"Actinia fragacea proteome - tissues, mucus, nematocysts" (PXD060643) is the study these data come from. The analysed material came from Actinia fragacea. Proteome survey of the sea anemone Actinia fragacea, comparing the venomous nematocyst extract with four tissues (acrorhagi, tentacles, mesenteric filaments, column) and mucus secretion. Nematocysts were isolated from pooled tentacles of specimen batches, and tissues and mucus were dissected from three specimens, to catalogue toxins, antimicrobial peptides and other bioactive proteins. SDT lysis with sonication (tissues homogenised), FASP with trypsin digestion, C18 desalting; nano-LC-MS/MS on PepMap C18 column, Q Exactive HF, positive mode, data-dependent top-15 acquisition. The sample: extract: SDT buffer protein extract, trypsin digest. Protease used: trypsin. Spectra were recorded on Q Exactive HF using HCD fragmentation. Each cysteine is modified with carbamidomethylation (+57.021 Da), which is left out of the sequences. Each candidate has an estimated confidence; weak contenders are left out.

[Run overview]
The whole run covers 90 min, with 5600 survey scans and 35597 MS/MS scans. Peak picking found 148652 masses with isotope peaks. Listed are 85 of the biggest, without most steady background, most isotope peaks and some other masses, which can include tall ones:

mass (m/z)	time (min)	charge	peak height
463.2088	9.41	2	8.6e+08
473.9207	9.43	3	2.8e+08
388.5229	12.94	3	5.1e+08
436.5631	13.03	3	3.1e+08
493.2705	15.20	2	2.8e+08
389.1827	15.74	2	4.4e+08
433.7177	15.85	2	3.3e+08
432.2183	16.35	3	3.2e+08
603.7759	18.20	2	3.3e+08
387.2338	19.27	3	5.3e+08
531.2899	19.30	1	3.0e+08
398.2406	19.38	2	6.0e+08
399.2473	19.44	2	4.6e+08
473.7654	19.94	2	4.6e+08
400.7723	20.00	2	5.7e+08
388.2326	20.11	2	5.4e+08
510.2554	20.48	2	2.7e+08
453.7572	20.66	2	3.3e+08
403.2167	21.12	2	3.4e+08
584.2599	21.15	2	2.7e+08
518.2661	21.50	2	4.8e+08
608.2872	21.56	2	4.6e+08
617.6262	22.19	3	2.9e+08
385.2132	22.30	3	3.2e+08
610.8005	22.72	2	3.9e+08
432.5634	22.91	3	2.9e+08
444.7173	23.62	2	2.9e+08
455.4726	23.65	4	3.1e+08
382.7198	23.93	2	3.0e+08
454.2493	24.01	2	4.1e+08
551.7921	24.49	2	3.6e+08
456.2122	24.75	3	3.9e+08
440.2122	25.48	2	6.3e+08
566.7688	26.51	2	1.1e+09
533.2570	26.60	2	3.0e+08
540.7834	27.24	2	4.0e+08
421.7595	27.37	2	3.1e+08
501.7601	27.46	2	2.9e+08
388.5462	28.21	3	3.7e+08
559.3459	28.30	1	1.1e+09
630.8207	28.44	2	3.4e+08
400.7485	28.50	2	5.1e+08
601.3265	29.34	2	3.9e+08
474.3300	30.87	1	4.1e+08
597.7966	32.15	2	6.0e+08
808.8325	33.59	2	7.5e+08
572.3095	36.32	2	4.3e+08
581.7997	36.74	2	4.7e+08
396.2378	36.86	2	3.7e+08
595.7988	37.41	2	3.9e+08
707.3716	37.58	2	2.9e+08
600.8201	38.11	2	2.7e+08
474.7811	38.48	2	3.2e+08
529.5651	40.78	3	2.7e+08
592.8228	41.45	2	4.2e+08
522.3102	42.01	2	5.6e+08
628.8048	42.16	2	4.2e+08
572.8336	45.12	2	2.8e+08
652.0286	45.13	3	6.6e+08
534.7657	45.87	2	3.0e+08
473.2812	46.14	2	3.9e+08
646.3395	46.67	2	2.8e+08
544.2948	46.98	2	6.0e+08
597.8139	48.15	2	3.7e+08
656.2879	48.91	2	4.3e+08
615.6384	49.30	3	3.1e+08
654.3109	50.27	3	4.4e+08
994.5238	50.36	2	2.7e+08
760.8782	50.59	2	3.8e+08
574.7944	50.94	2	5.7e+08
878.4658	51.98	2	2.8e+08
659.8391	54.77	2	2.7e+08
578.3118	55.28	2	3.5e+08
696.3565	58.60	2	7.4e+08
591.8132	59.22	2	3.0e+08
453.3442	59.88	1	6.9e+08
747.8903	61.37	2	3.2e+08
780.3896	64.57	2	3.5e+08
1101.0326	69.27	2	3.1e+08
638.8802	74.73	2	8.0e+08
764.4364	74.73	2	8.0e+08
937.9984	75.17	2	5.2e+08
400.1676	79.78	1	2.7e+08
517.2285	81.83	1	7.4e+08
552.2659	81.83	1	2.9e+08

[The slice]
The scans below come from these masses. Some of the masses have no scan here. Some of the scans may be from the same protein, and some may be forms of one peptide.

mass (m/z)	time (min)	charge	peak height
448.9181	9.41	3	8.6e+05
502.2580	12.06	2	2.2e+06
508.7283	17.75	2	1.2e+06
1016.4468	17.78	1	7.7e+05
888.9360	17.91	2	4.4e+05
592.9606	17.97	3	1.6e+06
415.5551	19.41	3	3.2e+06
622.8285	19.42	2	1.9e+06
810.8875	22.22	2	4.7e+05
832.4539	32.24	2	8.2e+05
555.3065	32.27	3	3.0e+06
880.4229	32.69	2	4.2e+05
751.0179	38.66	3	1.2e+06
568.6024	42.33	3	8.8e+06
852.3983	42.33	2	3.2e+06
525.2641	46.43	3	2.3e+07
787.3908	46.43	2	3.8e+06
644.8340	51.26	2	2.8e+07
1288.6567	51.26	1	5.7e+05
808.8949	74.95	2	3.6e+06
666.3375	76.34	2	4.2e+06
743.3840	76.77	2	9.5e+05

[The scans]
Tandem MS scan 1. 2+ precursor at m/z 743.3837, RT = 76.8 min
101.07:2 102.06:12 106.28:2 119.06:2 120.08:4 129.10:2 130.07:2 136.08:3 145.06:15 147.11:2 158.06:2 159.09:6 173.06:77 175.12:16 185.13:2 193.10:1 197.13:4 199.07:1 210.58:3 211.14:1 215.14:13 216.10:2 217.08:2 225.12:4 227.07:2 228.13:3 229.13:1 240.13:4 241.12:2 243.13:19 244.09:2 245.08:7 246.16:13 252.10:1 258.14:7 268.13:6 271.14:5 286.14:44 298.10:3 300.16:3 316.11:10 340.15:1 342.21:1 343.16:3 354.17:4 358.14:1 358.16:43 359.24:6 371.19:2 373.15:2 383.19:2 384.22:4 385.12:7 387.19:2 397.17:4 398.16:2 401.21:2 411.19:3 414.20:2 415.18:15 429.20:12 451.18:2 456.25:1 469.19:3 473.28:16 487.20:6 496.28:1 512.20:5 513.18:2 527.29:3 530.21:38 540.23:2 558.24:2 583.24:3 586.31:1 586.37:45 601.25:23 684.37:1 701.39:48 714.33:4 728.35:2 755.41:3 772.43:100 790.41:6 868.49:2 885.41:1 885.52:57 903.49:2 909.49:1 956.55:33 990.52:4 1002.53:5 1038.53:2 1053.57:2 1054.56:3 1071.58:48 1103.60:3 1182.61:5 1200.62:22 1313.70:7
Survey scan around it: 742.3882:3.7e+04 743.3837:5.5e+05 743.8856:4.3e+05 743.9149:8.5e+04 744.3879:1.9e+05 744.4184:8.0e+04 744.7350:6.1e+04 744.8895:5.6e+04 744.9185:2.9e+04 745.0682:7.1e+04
Candidate: (carb)-ELEDALADLNIAR
ID confidence: 0.90
Could also be: none found
Protein: Tropomyosin-1-like (LOC116307355, A0A6P8J928, Actinia tenebrosa)
Peak identities:
y(7): 772.43
b(1): 173.06
y(8): 885.52
y(6): 701.39
y(10): 1071.58
y(5): 586.37
b(2): 286.14
int(LED): 358.16
b(4): 530.21
y(9): 956.55
b(5): 601.25
y(11): 1200.62
int(LE): 243.13
y(4): 473.28
y(1): 175.12
a(1): 145.06
b(3): 415.18
y(2): 246.16
int(LE-CO): 215.14
immonium E: 102.06
int(LEDA): 429.20
int(EDA): 316.11
a(2): 258.14
y(12): 1313.70
int(ED): 245.08
y(3): 359.24
b(2)-H2O: 268.13
b(4)-H2O: 512.20
y(11)-H2O: 1182.61
int(LE-H2O): 225.12
b(3)-H2O: 397.17
b(6): 714.33
int(LN): 228.13
int(DAL): 300.16
int(EDA-H2O): 298.10
b(5)-H2O: 583.24
y(7)-NH3: 755.41
y(10)-NH3: 1054.56
int(DLN): 343.16
y(10)-H2O²⁺: 527.29
int(DALA): 371.19
a(3): 387.19
int(ADLN): 414.20
y(10)-H2O: 1053.57
int(ED-H2O): 227.07
int(AL): 185.13
y(8)-NH3: 868.49
int(ED-CO): 217.08
y(4)-NH3: 456.25
int(LED-H2O): 340.15
y(2)-NH3: 229.13
y(6)-NH3: 684.37
y(3)-NH3: 342.21

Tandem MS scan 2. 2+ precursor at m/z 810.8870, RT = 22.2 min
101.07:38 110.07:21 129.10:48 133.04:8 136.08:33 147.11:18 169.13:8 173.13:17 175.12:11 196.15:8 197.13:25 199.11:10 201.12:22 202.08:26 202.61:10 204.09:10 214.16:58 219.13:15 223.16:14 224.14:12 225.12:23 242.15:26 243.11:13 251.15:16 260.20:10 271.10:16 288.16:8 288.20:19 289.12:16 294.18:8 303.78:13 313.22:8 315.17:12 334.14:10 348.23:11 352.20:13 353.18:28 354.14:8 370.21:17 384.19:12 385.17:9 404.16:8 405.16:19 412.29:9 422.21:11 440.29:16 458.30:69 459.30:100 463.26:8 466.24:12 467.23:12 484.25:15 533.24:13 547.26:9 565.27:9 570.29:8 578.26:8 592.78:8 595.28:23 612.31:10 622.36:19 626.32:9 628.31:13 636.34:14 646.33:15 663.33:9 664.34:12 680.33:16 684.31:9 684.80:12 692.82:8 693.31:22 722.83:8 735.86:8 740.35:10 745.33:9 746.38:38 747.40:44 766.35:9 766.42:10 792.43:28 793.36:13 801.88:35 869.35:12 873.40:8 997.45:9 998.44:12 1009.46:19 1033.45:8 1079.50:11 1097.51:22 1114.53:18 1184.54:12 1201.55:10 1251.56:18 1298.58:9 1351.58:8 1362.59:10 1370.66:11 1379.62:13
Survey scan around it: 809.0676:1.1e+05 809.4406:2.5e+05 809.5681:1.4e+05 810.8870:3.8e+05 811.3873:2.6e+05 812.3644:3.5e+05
Candidate: QLQNQCDKVSNSLS
ID confidence: 0.99
Could also be: none found
Protein: Tropomyosin-1-like (LOC116307355, A0A6P8J928, Actinia tenebrosa)
Peak identities:
a(2): 214.16
a(1): 101.07
precursor-H2O²⁺: 801.88
b(3)-NH3: 353.18
b(2): 242.15
b(5)-NH3: 595.28
b(2)-NH3: 225.12
y(2)-H2O: 201.12
b(9)-NH3: 1097.51
b(12)-NH3²⁺: 693.31
y(9): 1009.46
y(11): 1251.56
b(9): 1114.53
b(3): 370.21
int(SNS): 289.12
int(SNS-H2O): 271.10
y(2): 219.13
b(4): 484.25
b(3)-H2O: 352.20
y(12): 1379.62
b(7)-H2O: 869.35
b(8)-NH3: 998.44
b(10)-NH3: 1184.54
b(2)-H2O: 224.14
int(NSL): 315.17
b(4)-H2O: 466.24
b(4)-NH3: 467.23
y(12)-NH3: 1362.59
b(10): 1201.55
b(5): 612.31
b(11)-NH3: 1298.58
b(8)-H2O: 997.45
b(10)-NH3²⁺: 592.78
int(CDK): 404.16
immonium C(cam): 133.04
b(12)-H2O²⁺: 692.82
y(3)-H2O: 288.16

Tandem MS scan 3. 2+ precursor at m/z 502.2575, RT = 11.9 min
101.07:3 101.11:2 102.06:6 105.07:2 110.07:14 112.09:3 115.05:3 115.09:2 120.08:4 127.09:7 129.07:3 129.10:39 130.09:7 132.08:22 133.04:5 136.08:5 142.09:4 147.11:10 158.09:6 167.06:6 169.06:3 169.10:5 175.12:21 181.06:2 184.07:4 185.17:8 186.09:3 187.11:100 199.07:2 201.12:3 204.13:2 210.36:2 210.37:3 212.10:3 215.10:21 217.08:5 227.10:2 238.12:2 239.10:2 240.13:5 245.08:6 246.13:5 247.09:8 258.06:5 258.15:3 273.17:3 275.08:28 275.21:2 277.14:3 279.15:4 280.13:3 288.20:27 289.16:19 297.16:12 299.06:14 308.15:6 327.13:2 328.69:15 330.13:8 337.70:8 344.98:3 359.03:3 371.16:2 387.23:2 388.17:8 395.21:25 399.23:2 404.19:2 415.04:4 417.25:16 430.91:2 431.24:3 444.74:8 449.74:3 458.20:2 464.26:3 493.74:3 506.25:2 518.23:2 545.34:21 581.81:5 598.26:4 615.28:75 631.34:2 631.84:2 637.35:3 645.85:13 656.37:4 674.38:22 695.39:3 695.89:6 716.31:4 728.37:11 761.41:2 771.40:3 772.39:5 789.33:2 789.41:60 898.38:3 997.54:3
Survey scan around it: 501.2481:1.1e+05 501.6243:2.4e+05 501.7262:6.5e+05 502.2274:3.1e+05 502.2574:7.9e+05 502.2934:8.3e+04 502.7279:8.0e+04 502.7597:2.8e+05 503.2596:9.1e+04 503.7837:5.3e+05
Candidate: DVDEKEIR
ID confidence: 0.99
Could also be: none found
Protein: Tropomyosin-1-like (LOC116307355, A0A6P8J928, Actinia tenebrosa)
Peak identities:
a(2): 187.11
y(6): 789.41
y(2): 288.20
y(6)²⁺: 395.21
y(5): 674.38
y(1): 175.12
y(4): 545.34
b(2): 215.10
y(3): 417.25
y(5)-H2O²⁺: 328.69
y(7)²⁺: 444.74
y(5)²⁺: 337.70
b(3): 330.13
immonium E: 102.06
int(DE): 245.08
y(1)-NH3: 158.09
int(EK-H2O): 240.13
int(DE-CO): 217.08
y(6)-NH3: 772.39
y(5)-H2O: 656.37
b(6): 716.31
y(6)-H2O: 771.40
precursor-NH3²⁺: 493.74
immonium R-NH3: 112.09
int(EK): 258.15
y(4)²⁺: 273.17
immonium K: 101.11
y(3)-H2O: 399.23

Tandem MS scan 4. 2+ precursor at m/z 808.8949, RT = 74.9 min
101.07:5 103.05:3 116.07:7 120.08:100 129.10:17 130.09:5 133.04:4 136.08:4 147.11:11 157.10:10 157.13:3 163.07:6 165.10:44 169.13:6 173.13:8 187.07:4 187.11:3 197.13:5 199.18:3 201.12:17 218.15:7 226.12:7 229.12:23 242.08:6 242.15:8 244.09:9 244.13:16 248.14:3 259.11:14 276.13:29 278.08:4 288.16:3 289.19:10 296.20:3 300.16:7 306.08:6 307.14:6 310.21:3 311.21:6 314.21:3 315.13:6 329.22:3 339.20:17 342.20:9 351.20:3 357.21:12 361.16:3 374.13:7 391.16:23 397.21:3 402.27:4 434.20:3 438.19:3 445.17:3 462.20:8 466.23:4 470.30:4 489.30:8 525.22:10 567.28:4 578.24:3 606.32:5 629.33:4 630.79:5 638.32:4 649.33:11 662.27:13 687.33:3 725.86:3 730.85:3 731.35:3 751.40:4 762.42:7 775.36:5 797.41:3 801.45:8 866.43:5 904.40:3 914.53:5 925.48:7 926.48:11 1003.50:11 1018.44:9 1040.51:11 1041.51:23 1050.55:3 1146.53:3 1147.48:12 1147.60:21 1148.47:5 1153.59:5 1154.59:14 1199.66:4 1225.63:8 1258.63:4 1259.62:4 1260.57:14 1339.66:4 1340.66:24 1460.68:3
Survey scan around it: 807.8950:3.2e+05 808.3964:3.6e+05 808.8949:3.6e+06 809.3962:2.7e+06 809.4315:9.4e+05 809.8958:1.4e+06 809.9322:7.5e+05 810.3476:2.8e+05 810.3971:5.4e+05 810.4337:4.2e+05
Candidate: (carb)-ISILENEIHSMCK
ID confidence: 0.80
Could also be: none found
Protein: Tropomyosin-1-like (LOC116307355, A0A6P8J928, Actinia tenebrosa), if the peptide is right
Peak identities:
a(1): 129.10
b(3)-H2O: 339.20
b(2): 244.13
y(10): 1260.57
y(5): 662.27
b(3): 357.21
y(9): 1147.48
y(1): 147.11
b(1): 157.10
y(4): 525.22
y(8): 1018.44
b(2)-H2O: 226.12
y(2): 307.14
y(10)²⁺: 630.79
y(6): 775.36
y(1)-NH3: 130.09
immonium C(cam): 133.04
b(4): 470.30
int(SIL): 314.21
y(12)²⁺+i: 731.35
y(12)²⁺: 730.85
y(11)²⁺: 687.33
y(7): 904.40
y(12): 1460.68
a(3): 329.22
int(SIL-H2O): 296.20
y(3): 438.19

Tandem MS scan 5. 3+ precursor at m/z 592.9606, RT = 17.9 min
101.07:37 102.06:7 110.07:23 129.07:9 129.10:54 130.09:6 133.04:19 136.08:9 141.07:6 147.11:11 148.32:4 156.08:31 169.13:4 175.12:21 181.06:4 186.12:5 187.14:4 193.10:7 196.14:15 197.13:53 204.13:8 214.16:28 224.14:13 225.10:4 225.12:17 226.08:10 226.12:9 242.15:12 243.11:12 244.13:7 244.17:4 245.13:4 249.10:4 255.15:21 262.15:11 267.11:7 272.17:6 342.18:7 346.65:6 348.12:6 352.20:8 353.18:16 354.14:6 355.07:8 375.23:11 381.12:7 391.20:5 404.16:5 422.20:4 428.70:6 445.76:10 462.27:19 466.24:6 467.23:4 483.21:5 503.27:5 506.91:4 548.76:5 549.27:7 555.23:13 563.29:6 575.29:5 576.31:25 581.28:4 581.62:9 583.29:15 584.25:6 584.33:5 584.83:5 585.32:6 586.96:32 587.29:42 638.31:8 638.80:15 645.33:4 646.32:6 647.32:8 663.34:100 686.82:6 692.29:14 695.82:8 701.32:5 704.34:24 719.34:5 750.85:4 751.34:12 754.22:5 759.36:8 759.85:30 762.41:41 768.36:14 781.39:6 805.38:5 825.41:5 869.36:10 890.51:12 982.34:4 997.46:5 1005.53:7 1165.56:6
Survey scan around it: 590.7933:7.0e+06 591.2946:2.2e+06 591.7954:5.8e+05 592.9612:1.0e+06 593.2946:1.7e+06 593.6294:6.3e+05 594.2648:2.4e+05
Relative to scan 2, this peptide measures about 156.10 Da heavier. The peaks in common include scan 2's b(2). Shifted by that mass: scan 2's y(2) to 375.23 (y(3) here), y(9) to 1165.56 (y(10) here).
Candidate: QLQNQCDKVSNSLSR
ID confidence: 0.99
Could also be: none found
Protein: Tropomyosin-1-like (LOC116307355, A0A6P8J928, Actinia tenebrosa)
Peak identities:
y(6): 663.34
precursor-NH3³⁺: 587.29
y(7): 762.41
a(1): 101.07
precursor-H2O³⁺: 586.96
y(13)-NH3²⁺: 759.85
a(2): 214.16
y(5): 576.31
y(12)²⁺: 704.34
y(1): 175.12
y(4): 462.27
immonium C(cam): 133.04
b(2)-NH3: 225.12
b(3)-NH3: 353.18
y(10)²⁺: 583.29
y(11)-NH3²⁺: 638.80
y(13)²⁺: 768.36
b(2)-H2O: 224.14
b(2): 242.15
y(8): 890.51
int(QN): 243.11
y(2): 262.15
y(3): 375.23
b(7)-H2O: 869.36
y(8)²⁺: 445.76
y(11)-H2O²⁺: 638.31
b(3)-H2O: 352.20
y(11)²⁺: 647.32
y(12)-NH3²⁺: 695.82
y(13)-H2O²⁺: 759.36
y(9): 1005.53
int(DK): 244.13
y(6)-NH3: 646.32
y(10): 1165.56
b(4)-H2O: 466.24
b(8)-H2O: 997.46
b(9)-H2O²⁺: 548.76
int(CDK): 404.16
y(9)²⁺: 503.27
y(2)-NH3: 245.13
b(4)-NH3: 467.23
y(6)-H2O: 645.33

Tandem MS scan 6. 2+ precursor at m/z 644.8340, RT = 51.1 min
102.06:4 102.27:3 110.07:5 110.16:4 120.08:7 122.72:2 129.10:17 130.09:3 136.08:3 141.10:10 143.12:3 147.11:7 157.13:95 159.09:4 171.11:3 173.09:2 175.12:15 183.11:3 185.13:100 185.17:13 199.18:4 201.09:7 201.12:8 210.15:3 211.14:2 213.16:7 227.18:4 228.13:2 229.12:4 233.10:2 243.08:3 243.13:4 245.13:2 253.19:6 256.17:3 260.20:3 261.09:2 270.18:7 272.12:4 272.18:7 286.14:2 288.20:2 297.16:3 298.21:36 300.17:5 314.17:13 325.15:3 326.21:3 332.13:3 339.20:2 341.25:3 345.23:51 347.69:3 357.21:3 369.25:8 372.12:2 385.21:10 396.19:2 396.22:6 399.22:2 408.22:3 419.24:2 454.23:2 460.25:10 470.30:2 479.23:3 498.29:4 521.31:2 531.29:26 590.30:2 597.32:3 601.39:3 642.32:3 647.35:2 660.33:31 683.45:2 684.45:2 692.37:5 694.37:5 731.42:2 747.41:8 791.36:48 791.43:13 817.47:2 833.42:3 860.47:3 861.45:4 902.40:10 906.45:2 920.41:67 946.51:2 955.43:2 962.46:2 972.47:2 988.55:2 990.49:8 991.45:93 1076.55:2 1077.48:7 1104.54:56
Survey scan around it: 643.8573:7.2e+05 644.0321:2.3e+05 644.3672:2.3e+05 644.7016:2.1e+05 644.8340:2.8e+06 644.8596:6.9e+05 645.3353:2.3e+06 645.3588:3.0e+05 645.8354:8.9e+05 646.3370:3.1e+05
Candidate: AIIAEMEADGLR
ID confidence: 0.99
Could also be: none found
Protein: Tropomyosin-1-like (LOC116307355, A0A6P8J928, Actinia tenebrosa)
Peak identities:
b(2): 185.13
a(2): 157.13
y(9): 991.45
y(8): 920.41
y(10): 1104.54
y(3): 345.23
b(3): 298.21
y(6): 660.33
y(5): 531.29
y(1): 175.12
int(IAE): 314.17
y(8)-H2O: 902.40
y(4): 460.25
b(4): 369.25
int(AE): 201.09
immonium E: 102.06
b(5): 498.29
int(II-CO): 199.18
int(II): 227.18
a(4): 341.25
int(AEM): 332.13
y(6)-H2O: 642.32
int(GL): 171.11
int(GL-CO): 143.12
int(EM-H2O): 243.08
a(5): 470.30
y(2): 288.20
int(EM): 261.09
int(EM-CO): 233.10
int(AE-CO): 173.09
y(7)²⁺: 396.19
int(DGL): 286.14

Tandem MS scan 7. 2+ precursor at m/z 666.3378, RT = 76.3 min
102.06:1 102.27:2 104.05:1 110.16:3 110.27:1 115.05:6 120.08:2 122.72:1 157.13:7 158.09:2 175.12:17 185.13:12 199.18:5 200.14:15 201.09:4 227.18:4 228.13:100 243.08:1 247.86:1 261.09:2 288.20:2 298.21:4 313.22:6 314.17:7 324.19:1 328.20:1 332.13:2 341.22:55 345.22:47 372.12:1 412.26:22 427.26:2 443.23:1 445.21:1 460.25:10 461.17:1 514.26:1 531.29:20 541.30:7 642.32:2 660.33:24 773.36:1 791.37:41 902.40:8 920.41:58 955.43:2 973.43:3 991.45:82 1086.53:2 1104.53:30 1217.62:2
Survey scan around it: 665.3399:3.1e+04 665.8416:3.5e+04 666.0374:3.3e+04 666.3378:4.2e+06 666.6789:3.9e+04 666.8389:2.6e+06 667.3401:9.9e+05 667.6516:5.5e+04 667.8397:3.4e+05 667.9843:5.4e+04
Compared with scan 6, the neutral mass is about 43.01 Da heavier. The peaks in common include that scan's y(2), y(3), y(4), y(5), y(6), y(8), y(9) and y(10). Shifted by that mass: scan 6's b(2) to 228.13, b(3) to 341.22, b(4) to 412.26, b(5) to 541.30.
Candidate: (carb)-AIIAEMEADGLR
ID confidence: 0.90
Could also be: none found
Protein: Tropomyosin-1-like (LOC116307355, A0A6P8J928, Actinia tenebrosa)
Peak identities:
b(2): 228.13
y(9): 991.45
y(8): 920.41
b(3): 341.22
y(3): 345.22
y(7): 791.37
y(10): 1104.53
y(6): 660.33
b(4): 412.26
y(5): 531.29
y(1): 175.12
a(2): 200.14
int(IA): 185.13
y(4): 460.25
y(8)-H2O: 902.40
int(IAE): 314.17
int(IA-CO): 157.13
b(5): 541.30
a(3): 313.22
b(1): 115.05
int(II-CO): 199.18
int(II): 227.18
int(AE): 201.09
int(IIA): 298.21
y(9)-H2O: 973.43
y(2): 288.20
y(6)-H2O: 642.32
int(IIAE): 427.26
y(1)-NH3: 158.09
y(11): 1217.62
int(EM): 261.09
int(AEM): 332.13
y(10)-H2O: 1086.53
y(4)-NH3: 443.23
immonium E: 102.06
y(7)-H2O: 773.36
int(EM-H2O): 243.08
y(3)-NH3: 328.20
y(5)-NH3: 514.26
immonium M: 104.05
int(IAEM): 445.21
int(AEME): 461.17

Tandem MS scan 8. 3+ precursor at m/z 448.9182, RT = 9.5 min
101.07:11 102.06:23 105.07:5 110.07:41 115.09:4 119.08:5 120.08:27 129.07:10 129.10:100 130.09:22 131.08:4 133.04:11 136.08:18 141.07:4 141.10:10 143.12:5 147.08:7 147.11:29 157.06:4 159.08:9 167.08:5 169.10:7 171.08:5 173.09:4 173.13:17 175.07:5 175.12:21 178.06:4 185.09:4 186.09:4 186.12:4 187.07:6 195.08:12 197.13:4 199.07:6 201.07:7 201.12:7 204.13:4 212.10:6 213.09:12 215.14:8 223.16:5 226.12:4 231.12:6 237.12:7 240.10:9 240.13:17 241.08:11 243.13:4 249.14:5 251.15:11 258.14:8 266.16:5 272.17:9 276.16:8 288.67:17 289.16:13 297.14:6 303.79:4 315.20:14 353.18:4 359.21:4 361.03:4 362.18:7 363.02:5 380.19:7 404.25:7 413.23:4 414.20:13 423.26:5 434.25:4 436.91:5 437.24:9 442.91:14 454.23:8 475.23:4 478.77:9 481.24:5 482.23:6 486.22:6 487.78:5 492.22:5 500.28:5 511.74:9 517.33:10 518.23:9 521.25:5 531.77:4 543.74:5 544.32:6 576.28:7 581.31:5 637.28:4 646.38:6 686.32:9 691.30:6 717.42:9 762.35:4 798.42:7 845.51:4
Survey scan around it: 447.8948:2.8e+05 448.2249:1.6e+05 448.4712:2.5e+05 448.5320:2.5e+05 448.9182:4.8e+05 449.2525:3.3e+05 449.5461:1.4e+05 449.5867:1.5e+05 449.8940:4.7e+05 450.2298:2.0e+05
Candidate: QEIEKAEIKEK
ID confidence: 0.99
Could also be: none found
Protein: Tropomyosin-1-like (LOC116307355, A0A6P8J928, Actinia tenebrosa)
Peak identities:
y(1)-H2O: 129.10
y(1): 147.11
immonium E: 102.06
y(1)-NH3: 130.09
precursor-H2O³⁺: 442.91
b(2)-NH3: 241.08
a(1): 101.07
y(4): 517.33
y(8)-H2O²⁺: 478.77
b(2)-H2O: 240.10
y(6): 717.42
y(2): 276.16
y(2)-H2O: 258.14
y(3): 404.25
y(9)²⁺: 544.32
b(4)-H2O: 482.23
y(5): 646.38
y(7)²⁺: 423.26
y(8)²⁺: 487.78
y(7): 845.51
y(6)²⁺: 359.21
b(3)-H2O: 353.18

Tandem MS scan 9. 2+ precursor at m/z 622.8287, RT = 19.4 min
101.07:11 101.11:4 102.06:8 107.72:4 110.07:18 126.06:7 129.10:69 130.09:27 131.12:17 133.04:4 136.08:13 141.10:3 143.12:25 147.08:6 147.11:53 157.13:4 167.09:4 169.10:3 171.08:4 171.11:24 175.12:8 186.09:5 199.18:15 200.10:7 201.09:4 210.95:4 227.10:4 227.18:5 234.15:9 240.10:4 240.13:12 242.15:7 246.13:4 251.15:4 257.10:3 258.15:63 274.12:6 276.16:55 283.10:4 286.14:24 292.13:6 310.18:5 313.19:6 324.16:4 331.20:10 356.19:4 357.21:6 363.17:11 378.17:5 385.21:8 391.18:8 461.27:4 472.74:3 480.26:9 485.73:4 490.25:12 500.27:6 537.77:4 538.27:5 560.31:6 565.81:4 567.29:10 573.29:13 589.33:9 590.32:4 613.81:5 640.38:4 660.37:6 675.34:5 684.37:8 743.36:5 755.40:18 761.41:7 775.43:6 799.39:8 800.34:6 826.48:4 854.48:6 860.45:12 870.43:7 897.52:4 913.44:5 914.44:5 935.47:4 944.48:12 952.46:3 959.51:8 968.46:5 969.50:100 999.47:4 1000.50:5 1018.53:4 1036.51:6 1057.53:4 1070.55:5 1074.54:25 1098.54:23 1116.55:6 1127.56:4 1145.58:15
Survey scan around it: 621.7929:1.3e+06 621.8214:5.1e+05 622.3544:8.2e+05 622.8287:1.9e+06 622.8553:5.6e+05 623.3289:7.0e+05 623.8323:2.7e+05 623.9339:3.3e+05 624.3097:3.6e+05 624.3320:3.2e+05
Candidate: VADVVRDVDEK
ID confidence: 0.99
Could also be: none found
Protein: Tropomyosin-1-like (LOC116307355, A0A6P8J928, Actinia tenebrosa)
Peak identities:
b(9): 969.50
y(1)-H2O: 129.10
a(3): 258.15
y(2): 276.16
y(1): 147.11
y(1)-NH3: 130.09
y(9): 1074.54
a(2): 143.12
b(2): 171.11
b(3): 286.14
b(10): 1098.54
b(7): 755.40
y(10): 1145.58
y(10)²⁺: 573.29
y(7): 860.45
y(4): 490.25
y(8)²⁺: 480.26
y(8): 959.51
b(4): 385.21
y(3): 391.18
immonium E: 102.06
a(4): 357.21
b(8): 854.48
a(10): 1070.55
y(9)²⁺+i: 538.27
a(8): 826.48
immonium K: 101.11
y(9)²⁺: 537.77
b(6): 640.38
y(10)-H2O: 1127.56

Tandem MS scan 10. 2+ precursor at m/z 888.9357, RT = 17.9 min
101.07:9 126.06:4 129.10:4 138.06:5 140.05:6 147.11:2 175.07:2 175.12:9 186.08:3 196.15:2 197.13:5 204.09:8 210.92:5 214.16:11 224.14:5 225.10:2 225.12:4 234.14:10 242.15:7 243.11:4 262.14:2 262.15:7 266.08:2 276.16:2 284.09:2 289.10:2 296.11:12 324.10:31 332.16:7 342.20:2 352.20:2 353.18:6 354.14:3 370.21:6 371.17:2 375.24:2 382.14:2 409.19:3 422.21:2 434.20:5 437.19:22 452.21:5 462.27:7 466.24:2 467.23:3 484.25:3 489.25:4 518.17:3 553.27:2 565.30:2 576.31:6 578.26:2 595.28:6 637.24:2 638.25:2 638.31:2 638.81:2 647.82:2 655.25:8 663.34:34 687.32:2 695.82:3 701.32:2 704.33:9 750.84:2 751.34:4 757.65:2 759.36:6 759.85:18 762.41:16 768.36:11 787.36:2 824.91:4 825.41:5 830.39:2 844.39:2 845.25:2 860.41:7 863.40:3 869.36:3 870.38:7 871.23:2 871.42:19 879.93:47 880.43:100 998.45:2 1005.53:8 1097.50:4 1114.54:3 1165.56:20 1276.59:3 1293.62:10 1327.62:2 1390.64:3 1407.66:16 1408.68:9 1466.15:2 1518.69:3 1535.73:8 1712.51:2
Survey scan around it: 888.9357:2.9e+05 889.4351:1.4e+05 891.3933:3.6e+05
The same neutral mass as scan 5, at another charge and at about the same time. Shared peaks include that scan's y(4), y(5), y(6), y(7), y(9), y(10), y(12)²⁺ and y(13)²⁺.
Candidate: QLQNQCDKVSNSLSR
ID confidence: 0.99
Could also be: none found
Protein: Tropomyosin-1-like (LOC116307355, A0A6P8J928, Actinia tenebrosa)
Peak identities:
precursor-NH3²⁺: 880.43
precursor-H2O²⁺: 879.93
y(6): 663.34
y(10): 1165.56
y(13)-NH3²⁺: 759.85
y(7): 762.41
y(12): 1407.66
y(13)²⁺: 768.36
a(2): 214.16
y(11): 1293.62
y(12)²⁺: 704.33
y(1): 175.12
a(1): 101.07
y(9): 1005.53
y(13): 1535.73
b(2): 242.15
y(2): 262.15
y(4): 462.27
y(13)-H2O²⁺: 759.36
b(3)-NH3: 353.18
y(5): 576.31
b(5)-NH3: 595.28
b(3): 370.21
y(14)²⁺+i: 825.41
b(2)-H2O: 224.14
b(9)-NH3: 1097.50
int(QN): 243.11
y(14)²⁺: 824.91
b(2)-NH3: 225.12
y(12)-NH3: 1390.64
b(4): 484.25
b(7)-H2O: 869.36
y(13)-NH3: 1518.69
b(4)-NH3: 467.23
y(12)-NH3²⁺: 695.82
y(11)-NH3: 1276.59
b(9): 1114.54
int(NQCD): 518.17
b(4)-H2O: 466.24
y(11)-NH3²⁺: 638.81
int(QNQ): 371.17
y(11)-H2O²⁺: 638.31
y(3): 375.24
b(3)-H2O: 352.20
int(QC): 289.10

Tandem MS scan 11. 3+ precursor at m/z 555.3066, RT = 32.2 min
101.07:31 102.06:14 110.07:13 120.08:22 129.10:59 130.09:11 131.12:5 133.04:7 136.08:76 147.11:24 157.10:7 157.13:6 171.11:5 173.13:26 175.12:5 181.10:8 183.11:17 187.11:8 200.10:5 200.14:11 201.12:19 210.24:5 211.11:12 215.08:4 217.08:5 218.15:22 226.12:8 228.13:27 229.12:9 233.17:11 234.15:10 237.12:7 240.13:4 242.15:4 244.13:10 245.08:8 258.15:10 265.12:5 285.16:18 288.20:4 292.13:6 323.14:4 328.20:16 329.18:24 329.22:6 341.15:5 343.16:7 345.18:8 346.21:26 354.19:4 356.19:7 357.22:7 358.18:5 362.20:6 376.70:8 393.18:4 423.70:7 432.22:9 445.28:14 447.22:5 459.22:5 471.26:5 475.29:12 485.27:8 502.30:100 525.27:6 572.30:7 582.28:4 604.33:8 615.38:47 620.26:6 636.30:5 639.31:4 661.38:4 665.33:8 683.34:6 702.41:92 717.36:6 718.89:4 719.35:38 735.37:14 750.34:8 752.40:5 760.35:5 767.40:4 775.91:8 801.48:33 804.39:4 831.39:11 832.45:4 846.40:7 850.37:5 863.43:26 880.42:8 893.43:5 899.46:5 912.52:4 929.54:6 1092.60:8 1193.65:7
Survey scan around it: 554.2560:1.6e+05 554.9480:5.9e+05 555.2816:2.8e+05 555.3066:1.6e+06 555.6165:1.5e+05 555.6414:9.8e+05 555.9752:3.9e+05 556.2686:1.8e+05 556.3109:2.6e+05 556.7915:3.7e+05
Candidate: LNDKTYQVSLGVQAK
ID confidence: 0.99
Could also be: none found
Protein: Tropomyosin-1-like (LOC116307355, A0A6P8J928, Actinia tenebrosa)
Peak identities:
y(5): 502.30
y(7): 702.41
immonium Y: 136.08
y(1)-H2O: 129.10
y(6): 615.38
y(8): 801.48
immonium Q: 101.07
b(2): 228.13
b(7): 863.43
y(3): 346.21
y(3)-NH3: 329.18
y(1): 147.11
y(2): 218.15
y(2)-NH3: 201.12
int(GVQ): 285.16
y(3)-H2O: 328.20
y(4): 445.28
b(6): 735.37
b(2)-NH3: 211.11
a(2): 200.14
y(1)-NH3: 130.09
int(DK): 244.13
int(SLG): 258.15
b(7)²⁺: 432.22
y(14)²⁺: 775.91
y(5)-NH3: 485.27
int(VS): 187.11
int(DKT): 345.18
y(10): 1092.60
b(7)-NH3: 846.40
y(11): 1193.65
b(3): 343.16
int(VSLG): 357.22
b(7)-NH3²⁺: 423.70
b(5): 572.30
int(GV): 157.10
int(TY-CO): 237.12
int(GVQA): 356.19
b(9)²⁺: 525.27
int(YQ): 292.13
y(9): 929.54
b(6)-H2O: 717.36
int(LG): 171.11
int(QA): 200.10
b(4): 471.26
int(NDKT): 459.22
int(TY): 265.12
y(13)²⁺: 718.89
y(9)-NH3: 912.52
y(14)-NH3²⁺: 767.40
int(TYQ): 393.18
y(12)²⁺: 661.38
int(SLG-H2O): 240.13

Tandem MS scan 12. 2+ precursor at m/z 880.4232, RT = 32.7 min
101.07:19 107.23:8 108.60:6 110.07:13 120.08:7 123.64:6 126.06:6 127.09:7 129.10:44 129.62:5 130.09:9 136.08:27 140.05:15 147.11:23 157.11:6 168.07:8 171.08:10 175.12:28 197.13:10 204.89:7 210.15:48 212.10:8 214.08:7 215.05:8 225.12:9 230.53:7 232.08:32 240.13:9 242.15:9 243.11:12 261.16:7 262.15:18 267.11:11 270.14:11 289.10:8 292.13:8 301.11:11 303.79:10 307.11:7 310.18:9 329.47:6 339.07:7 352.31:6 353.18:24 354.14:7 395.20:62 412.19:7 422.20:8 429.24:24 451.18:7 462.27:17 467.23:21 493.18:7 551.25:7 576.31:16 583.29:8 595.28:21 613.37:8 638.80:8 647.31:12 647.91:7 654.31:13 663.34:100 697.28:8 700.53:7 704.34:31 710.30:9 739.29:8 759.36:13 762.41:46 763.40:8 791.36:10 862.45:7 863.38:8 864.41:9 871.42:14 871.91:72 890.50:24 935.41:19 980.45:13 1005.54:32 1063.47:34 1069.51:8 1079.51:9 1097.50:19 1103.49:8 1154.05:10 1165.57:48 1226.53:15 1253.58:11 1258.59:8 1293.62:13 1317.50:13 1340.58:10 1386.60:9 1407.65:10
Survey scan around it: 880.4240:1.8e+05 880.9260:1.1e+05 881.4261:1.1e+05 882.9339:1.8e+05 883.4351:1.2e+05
Against scan 10, this peptide measures about 17.03 Da lighter. Shared peaks include scan 10's y(5), y(6), y(7), y(9), y(10), y(11), y(12) and y(12)²⁺. Shifted by that mass: scan 10's b(2) to 225.12, b(3) to 353.18, b(4) to 467.23, b(9) to 1097.50.
Candidate: (pyro)-QLQNQCDKVSNSLSR
ID confidence: 0.99
Could also be: none found
Protein: Tropomyosin-1-like (LOC116307355, A0A6P8J928, Actinia tenebrosa)
Peak identities:
y(6): 663.34
precursor-NH3²⁺: 871.91
y(10): 1165.57
y(7): 762.41
y(9): 1005.54
y(12)²⁺: 704.34
y(1): 175.12
y(8): 890.50
b(3): 353.18
int(KVSN): 429.24
b(5): 595.28
b(4): 467.23
b(9): 1097.50
immonium Q: 101.07
y(2): 262.15
y(4): 462.27
y(5): 576.31
precursor-H2O²⁺: 871.42
y(13)-H2O²⁺: 759.36
y(11): 1293.62
int(QN): 243.11
y(11)²⁺: 647.31
a(2): 197.13
y(12): 1407.65
b(2): 225.12
int(LQ): 242.15
int(QC): 289.10
y(11)-NH3²⁺: 638.80
y(10)²⁺: 583.29
a(9): 1069.51
y(1)-H2O: 157.11

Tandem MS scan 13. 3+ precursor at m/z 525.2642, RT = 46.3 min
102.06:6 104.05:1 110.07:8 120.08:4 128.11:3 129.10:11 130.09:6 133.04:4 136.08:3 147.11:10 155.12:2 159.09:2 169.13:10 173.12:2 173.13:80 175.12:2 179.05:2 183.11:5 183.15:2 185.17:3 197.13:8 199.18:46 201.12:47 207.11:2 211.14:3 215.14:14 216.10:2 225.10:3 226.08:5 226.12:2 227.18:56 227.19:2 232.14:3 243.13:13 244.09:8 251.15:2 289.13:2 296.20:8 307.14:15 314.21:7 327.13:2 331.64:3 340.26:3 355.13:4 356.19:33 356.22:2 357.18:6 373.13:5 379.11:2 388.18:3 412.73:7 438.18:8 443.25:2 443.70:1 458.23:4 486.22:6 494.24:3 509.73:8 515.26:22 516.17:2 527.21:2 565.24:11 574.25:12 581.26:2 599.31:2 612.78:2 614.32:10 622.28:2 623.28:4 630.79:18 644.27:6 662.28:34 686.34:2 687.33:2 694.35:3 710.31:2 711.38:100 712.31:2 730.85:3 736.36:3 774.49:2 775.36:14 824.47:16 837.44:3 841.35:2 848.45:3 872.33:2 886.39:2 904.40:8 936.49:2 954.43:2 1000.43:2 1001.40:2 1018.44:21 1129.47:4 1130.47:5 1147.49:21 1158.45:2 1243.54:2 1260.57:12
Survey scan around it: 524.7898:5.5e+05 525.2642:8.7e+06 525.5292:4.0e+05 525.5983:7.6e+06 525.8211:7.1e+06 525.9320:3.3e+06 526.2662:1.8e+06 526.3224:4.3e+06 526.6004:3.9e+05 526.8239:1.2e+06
Candidate: ISILENEIHSMCK
ID confidence: 0.99
Could also be: none found
Protein: Tropomyosin-1-like (LOC116307355, A0A6P8J928, Actinia tenebrosa)
Peak identities:
a(2): 173.13
b(2): 201.12
y(5): 662.28
y(8): 1018.44
y(9): 1147.49
y(10)²⁺: 630.79
y(2): 307.14
y(6): 775.36
int(LE-CO): 215.14
int(LE): 243.13
y(9)²⁺: 574.25
y(10): 1260.57
y(1)-H2O: 129.10
y(9)-H2O²⁺: 565.24
y(1): 147.11
immonium H: 110.07
b(3)-H2O: 296.20
y(7): 904.40
y(3): 438.18
int(EN): 244.09
y(8)²⁺: 509.73
b(3): 314.21
int(LENE): 486.22
y(1)-NH3: 130.09
y(5)-H2O: 644.27
immonium E: 102.06
int(LEN): 357.18
int(EN-H2O): 226.08
y(9)-NH3: 1130.47
int(ENE): 373.13
b(2)-H2O: 183.11
immonium C(cam): 133.04
int(ENE-H2O): 355.13
y(9)-H2O: 1129.47
y(12)²⁺: 730.85
y(6)²⁺: 388.18
y(5)²⁺: 331.64
int(HS): 225.10
int(NEIH): 494.24
y(11)²⁺: 687.33
int(HSMC): 516.17
y(2)-H2O: 289.13
y(8)-H2O: 1000.43
int(SILE): 443.25
y(10)-NH3²⁺: 622.28
y(7)-H2O: 886.39
y(10)-NH3: 1243.54
int(ILE): 356.22
int(EN-CO): 216.10
int(IH): 251.15
int(SMC): 379.11
y(7)-H2O²⁺: 443.70
immonium M: 104.05
Looks chimeric with: LIIPVGPEGR, charge 2, m/z 525.82; its peaks: y(1) 175.12, b(2) 227.18, y(2) 232.14, b(3) 340.26, y(4) 458.23, y(5) 515.26, y(7) 711.38, y(8) 824.47

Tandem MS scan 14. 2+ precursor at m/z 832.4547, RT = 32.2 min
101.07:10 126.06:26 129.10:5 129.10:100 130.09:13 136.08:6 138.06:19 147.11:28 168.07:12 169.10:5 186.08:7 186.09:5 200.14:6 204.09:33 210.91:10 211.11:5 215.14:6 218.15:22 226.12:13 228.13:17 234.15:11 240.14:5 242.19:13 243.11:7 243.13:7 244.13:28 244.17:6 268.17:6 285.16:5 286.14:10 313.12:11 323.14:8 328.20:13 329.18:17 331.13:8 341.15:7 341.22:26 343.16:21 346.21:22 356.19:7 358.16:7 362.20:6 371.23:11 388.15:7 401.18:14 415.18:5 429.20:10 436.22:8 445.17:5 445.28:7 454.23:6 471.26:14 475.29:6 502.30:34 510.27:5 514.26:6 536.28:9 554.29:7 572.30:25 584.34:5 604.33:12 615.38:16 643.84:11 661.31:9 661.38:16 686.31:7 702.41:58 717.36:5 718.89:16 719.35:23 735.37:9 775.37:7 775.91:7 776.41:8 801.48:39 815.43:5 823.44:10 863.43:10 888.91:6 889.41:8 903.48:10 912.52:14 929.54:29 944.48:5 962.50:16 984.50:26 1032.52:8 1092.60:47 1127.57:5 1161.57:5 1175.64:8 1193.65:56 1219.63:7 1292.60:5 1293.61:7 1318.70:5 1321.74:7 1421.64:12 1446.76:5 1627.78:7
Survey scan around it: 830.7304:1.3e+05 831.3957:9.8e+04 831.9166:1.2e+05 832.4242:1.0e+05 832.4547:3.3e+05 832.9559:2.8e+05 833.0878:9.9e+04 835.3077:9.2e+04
Same neutral mass as scan 11, in a different charge state and at about the same time. The peaks in common include scan 11's y(7), y(8), y(9), y(10), y(11), y(12)²⁺, y(13)²⁺ and y(14)²⁺.
Candidate: LNDKTYQVSLGVQAK
ID confidence: 0.99
Could also be: none found
Protein: Tropomyosin-1-like (LOC116307355, A0A6P8J928, Actinia tenebrosa)
Peak identities:
y(1)-H2O: 129.10
y(7): 702.41
y(11): 1193.65
y(10): 1092.60
y(8): 801.48
y(5): 502.30
y(9): 929.54
y(1): 147.11
int(DK): 244.13
b(5): 572.30
y(3): 346.21
y(2): 218.15
b(3): 343.16
y(3)-NH3: 329.18
b(2): 228.13
y(13)²⁺: 718.89
y(6): 615.38
y(12)²⁺: 661.38
b(8): 962.50
y(9)-NH3: 912.52
b(4): 471.26
y(1)-NH3: 130.09
y(3)-H2O: 328.20
immonium Q: 101.07
b(7): 863.43
precursor-H2O²⁺: 823.44
b(6): 735.37
y(14)²⁺+i: 776.41
y(11)-H2O: 1175.64
b(11): 1219.63
y(4): 445.28
y(14)²⁺: 775.91
y(12): 1321.74
int(GVQA): 356.19
b(5)-H2O: 554.29
a(2): 200.14
b(4)-NH3: 454.23
immonium Y: 136.08
int(GVQ): 285.16
b(6)-H2O: 717.36
b(8)-H2O: 944.48
b(12): 1318.70
b(13): 1446.76
b(2)-NH3: 211.11

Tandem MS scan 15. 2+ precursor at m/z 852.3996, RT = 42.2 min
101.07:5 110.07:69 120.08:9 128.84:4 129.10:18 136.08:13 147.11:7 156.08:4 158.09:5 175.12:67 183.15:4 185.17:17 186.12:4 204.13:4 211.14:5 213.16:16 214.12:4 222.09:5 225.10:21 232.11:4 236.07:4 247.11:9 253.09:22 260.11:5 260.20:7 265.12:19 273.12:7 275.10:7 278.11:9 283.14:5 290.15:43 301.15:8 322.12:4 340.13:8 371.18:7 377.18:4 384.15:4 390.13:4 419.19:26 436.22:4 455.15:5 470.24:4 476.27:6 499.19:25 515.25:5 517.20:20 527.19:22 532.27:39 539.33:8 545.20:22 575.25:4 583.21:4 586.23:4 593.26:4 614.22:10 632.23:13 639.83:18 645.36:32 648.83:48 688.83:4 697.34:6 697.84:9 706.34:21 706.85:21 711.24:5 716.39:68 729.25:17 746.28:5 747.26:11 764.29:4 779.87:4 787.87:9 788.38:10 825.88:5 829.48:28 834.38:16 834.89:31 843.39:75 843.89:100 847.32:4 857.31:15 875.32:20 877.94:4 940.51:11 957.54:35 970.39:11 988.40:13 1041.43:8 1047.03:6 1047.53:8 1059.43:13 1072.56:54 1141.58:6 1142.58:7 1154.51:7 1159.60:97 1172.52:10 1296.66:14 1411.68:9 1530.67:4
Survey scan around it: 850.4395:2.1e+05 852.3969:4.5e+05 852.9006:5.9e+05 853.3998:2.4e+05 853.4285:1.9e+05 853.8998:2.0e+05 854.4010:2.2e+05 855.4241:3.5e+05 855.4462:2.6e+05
Candidate: EYDHSDQIALLEDR
ID confidence: 0.99
Could also be: none found
Protein: Tropomyosin-1-like (LOC116307355, A0A6P8J928, Actinia tenebrosa)
Peak identities:
precursor-H2O²⁺+i: 843.89
y(10): 1159.60
precursor-H2O²⁺: 843.39
immonium H: 110.07
y(6): 716.39
y(1): 175.12
y(9): 1072.56
y(11)²⁺: 648.83
y(2): 290.15
y(4): 532.27
y(8): 957.54
y(5): 645.36
y(7): 829.48
y(3): 419.19
b(4): 545.20
int(DH): 253.09
b(4)-H2O: 527.19
int(HS): 225.10
y(12)²⁺+i: 706.85
y(12)²⁺: 706.34
b(7): 875.32
a(4): 517.20
a(2): 265.12
y(11)-H2O²⁺: 639.83
b(6)-H2O: 729.25
b(7)-H2O: 857.31
y(11): 1296.66
b(9): 1059.43
b(5): 632.23
b(8): 988.40
immonium Y: 136.08
b(8)-H2O: 970.39
y(8)-NH3: 940.51
b(6): 747.26
b(5)-H2O: 614.22
b(10): 1172.52
y(13)²⁺+i: 788.38
y(12)-NH3²⁺: 697.84
y(13)²⁺: 787.87
y(12): 1411.68
b(9)-H2O: 1041.43
int(DHS): 340.13
b(10)-H2O: 1154.51
y(10)-H2O+i: 1142.58
y(2)-NH3: 273.12
b(2)-H2O: 275.10
y(12)-H2O²⁺: 697.34
y(10)-H2O: 1141.58
int(DHSD): 455.15
y(1)-NH3: 158.09
y(4)-NH3: 515.25
immonium Q: 101.07
b(3)-H2O: 390.13
a(7): 847.32
int(DHS-H2O): 322.12

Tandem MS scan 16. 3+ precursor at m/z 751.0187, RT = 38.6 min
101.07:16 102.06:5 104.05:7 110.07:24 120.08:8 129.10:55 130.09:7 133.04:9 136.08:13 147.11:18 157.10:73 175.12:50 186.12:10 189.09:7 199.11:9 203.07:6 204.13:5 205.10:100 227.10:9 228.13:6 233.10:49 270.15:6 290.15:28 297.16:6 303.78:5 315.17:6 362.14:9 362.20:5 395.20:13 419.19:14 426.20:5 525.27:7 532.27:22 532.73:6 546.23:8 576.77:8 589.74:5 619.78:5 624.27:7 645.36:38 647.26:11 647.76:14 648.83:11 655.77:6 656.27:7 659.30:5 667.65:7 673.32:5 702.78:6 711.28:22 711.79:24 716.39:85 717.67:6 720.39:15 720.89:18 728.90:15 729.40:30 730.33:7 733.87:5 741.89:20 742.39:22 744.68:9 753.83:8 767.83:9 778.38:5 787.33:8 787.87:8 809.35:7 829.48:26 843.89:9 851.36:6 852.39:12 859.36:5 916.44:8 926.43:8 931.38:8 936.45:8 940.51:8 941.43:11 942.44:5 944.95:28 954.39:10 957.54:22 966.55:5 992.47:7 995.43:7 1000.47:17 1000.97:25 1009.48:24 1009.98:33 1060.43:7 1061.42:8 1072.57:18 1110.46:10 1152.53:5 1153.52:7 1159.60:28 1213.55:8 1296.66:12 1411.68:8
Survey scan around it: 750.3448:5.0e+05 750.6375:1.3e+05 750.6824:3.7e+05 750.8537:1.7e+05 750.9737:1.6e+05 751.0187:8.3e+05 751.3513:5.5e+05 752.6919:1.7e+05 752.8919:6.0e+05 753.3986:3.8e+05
Candidate: TMEGKEYDHSDQIALLEDR with an M+1 precursor
ID confidence: 0.99
Could also be: none found
Protein: Tropomyosin-1-like (LOC116307355, A0A6P8J928, Actinia tenebrosa)
Peak identities:
a(2): 205.10
y(6): 716.39
y(1): 175.12
b(2): 233.10
y(5): 645.36
y(17)²⁺+i: 1009.98
y(2): 290.15
y(10): 1159.60
y(16)²⁺: 944.95
y(7): 829.48
y(17)-NH3²⁺: 1000.97
immonium H: 110.07
y(17)²⁺: 1009.48
b(12)²⁺+i: 711.79
y(4): 532.27
b(12)²⁺: 711.28
y(8): 957.54
y(9): 1072.57
y(17)-H2O²⁺: 1000.47
immonium Q: 101.07
b(11)²⁺+i: 647.76
y(3): 419.19
immonium Y: 136.08
y(14)²⁺: 852.39
y(11): 1296.66
b(11)²⁺: 647.26
y(11)²⁺: 648.83
b(8): 954.39
int(GK): 186.12
b(13)²⁺: 767.83
precursor-H2O³⁺: 744.68
y(14)-NH3²⁺: 843.89
b(3): 362.14
y(16)-NH3²⁺: 936.45
y(12): 1411.68
y(13)²⁺: 787.87
y(8)-NH3: 940.51
b(9)²⁺: 546.23
immonium M: 104.05
int(SD): 203.07
b(12)-NH3²⁺: 702.78
int(EGK-H2O): 297.16
int(EGK): 315.17
b(15)-NH3²⁺: 851.36
y(17)³⁺: 673.32
immonium E: 102.06
b(10)²⁺: 589.74

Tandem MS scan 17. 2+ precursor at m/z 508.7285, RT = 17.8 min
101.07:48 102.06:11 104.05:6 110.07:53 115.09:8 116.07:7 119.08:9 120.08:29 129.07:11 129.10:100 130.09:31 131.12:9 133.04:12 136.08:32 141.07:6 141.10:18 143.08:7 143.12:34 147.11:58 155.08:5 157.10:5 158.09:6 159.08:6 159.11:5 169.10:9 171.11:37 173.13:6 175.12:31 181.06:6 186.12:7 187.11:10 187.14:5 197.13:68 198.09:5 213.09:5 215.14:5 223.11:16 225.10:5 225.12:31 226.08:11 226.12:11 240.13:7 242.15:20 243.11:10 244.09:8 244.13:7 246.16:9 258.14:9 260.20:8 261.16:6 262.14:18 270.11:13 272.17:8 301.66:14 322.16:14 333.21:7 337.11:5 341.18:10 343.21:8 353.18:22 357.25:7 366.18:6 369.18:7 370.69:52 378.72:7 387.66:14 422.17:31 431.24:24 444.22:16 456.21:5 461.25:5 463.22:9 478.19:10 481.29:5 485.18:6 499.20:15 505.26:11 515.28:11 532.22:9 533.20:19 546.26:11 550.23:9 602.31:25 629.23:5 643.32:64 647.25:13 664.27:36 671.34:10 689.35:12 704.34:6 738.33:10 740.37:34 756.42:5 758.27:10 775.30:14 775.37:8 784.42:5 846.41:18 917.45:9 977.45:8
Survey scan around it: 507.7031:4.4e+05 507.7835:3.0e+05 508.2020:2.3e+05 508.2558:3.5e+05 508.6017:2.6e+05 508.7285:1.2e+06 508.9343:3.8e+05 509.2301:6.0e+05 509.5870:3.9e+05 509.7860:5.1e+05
Relative to scan 12, this peptide measures about 743.39 Da lighter. Shared peaks include that scan's b(2) and b(3). Moved by the same mass: scan 12's y(8) to 147.11 (y(1) here), y(10) to 422.17 (y(3) here), y(11) to 550.23 (y(4) here), y(12) to 664.27 (y(5) here).
Candidate: (pyro)-QLQNQCDK
ID confidence: 0.99
Could also be: none found
Protein: Tropomyosin-1-like (LOC116307355, A0A6P8J928, Actinia tenebrosa)
Peak identities:
y(1)-H2O: 129.10
a(2): 197.13
y(1): 147.11
immonium Q: 101.07
y(5): 664.27
y(1)-NH3: 130.09
y(3): 422.17
b(2): 225.12
b(3): 353.18
y(4)-NH3: 533.20
y(2): 262.14
y(6)-H2O²⁺: 387.66
y(6)-NH3: 775.30
y(5)-NH3: 647.25
immonium C(cam): 133.04
y(4): 550.23
y(4)-H2O: 532.22
y(2)-H2O: 244.13

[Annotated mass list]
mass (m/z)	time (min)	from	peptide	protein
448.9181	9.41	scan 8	QEIEKAEIKEK	Tropomyosin-1-like (A0A6P8J928)
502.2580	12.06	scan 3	DVDEKEIR	Tropomyosin-1-like (A0A6P8J928)
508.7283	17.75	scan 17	(pyro)-QLQNQCDK	Tropomyosin-1-like (A0A6P8J928)
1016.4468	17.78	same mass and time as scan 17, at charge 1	(pyro)-QLQNQCDK	Tropomyosin-1-like (A0A6P8J928)
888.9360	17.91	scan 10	QLQNQCDKVSNSLSR	Tropomyosin-1-like (A0A6P8J928)
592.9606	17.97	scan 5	QLQNQCDKVSNSLSR	Tropomyosin-1-like (A0A6P8J928)
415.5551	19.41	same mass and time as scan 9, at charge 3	VADVVRDVDEK	Tropomyosin-1-like (A0A6P8J928)
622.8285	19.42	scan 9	VADVVRDVDEK	Tropomyosin-1-like (A0A6P8J928)
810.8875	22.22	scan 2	QLQNQCDKVSNSLS	Tropomyosin-1-like (A0A6P8J928)
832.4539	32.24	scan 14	LNDKTYQVSLGVQAK	Tropomyosin-1-like (A0A6P8J928)
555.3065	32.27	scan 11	LNDKTYQVSLGVQAK	Tropomyosin-1-like (A0A6P8J928)
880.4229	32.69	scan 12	(pyro)-QLQNQCDKVSNSLSR	Tropomyosin-1-like (A0A6P8J928)
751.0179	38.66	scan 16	TMEGKEYDHSDQIALLEDR with an M+1 precursor	Tropomyosin-1-like (A0A6P8J928)
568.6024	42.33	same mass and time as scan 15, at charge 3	EYDHSDQIALLEDR	Tropomyosin-1-like (A0A6P8J928)
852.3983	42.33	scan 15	EYDHSDQIALLEDR	Tropomyosin-1-like (A0A6P8J928)
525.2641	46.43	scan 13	ISILENEIHSMCK	Tropomyosin-1-like (A0A6P8J928)
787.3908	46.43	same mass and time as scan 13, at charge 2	ISILENEIHSMCK	Tropomyosin-1-like (A0A6P8J928)
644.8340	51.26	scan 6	AIIAEMEADGLR	Tropomyosin-1-like (A0A6P8J928)
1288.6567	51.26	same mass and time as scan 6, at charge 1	AIIAEMEADGLR	Tropomyosin-1-like (A0A6P8J928)
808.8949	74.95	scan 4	(carb)-ISILENEIHSMCK (uncertain)	Tropomyosin-1-like (A0A6P8J928), if the peptide is right
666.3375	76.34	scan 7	(carb)-AIIAEMEADGLR	Tropomyosin-1-like (A0A6P8J928)
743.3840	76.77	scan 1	(carb)-ELEDALADLNIAR	Tropomyosin-1-like (A0A6P8J928)

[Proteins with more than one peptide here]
- Scans 1, 2, 3, 5, 6, 7, 8, 9, 10, 11, 12, 13, 14, 15, 16 and 17: 12 peptides of Tropomyosin-1-like (LOC116307355, A0A6P8J928, Actinia tenebrosa). These scans cover residues 13-23, 36-47, 60-74, 87-119, 148-160, 206-220 and 231-243 of its 244 residues. Scan 4 may belong here too.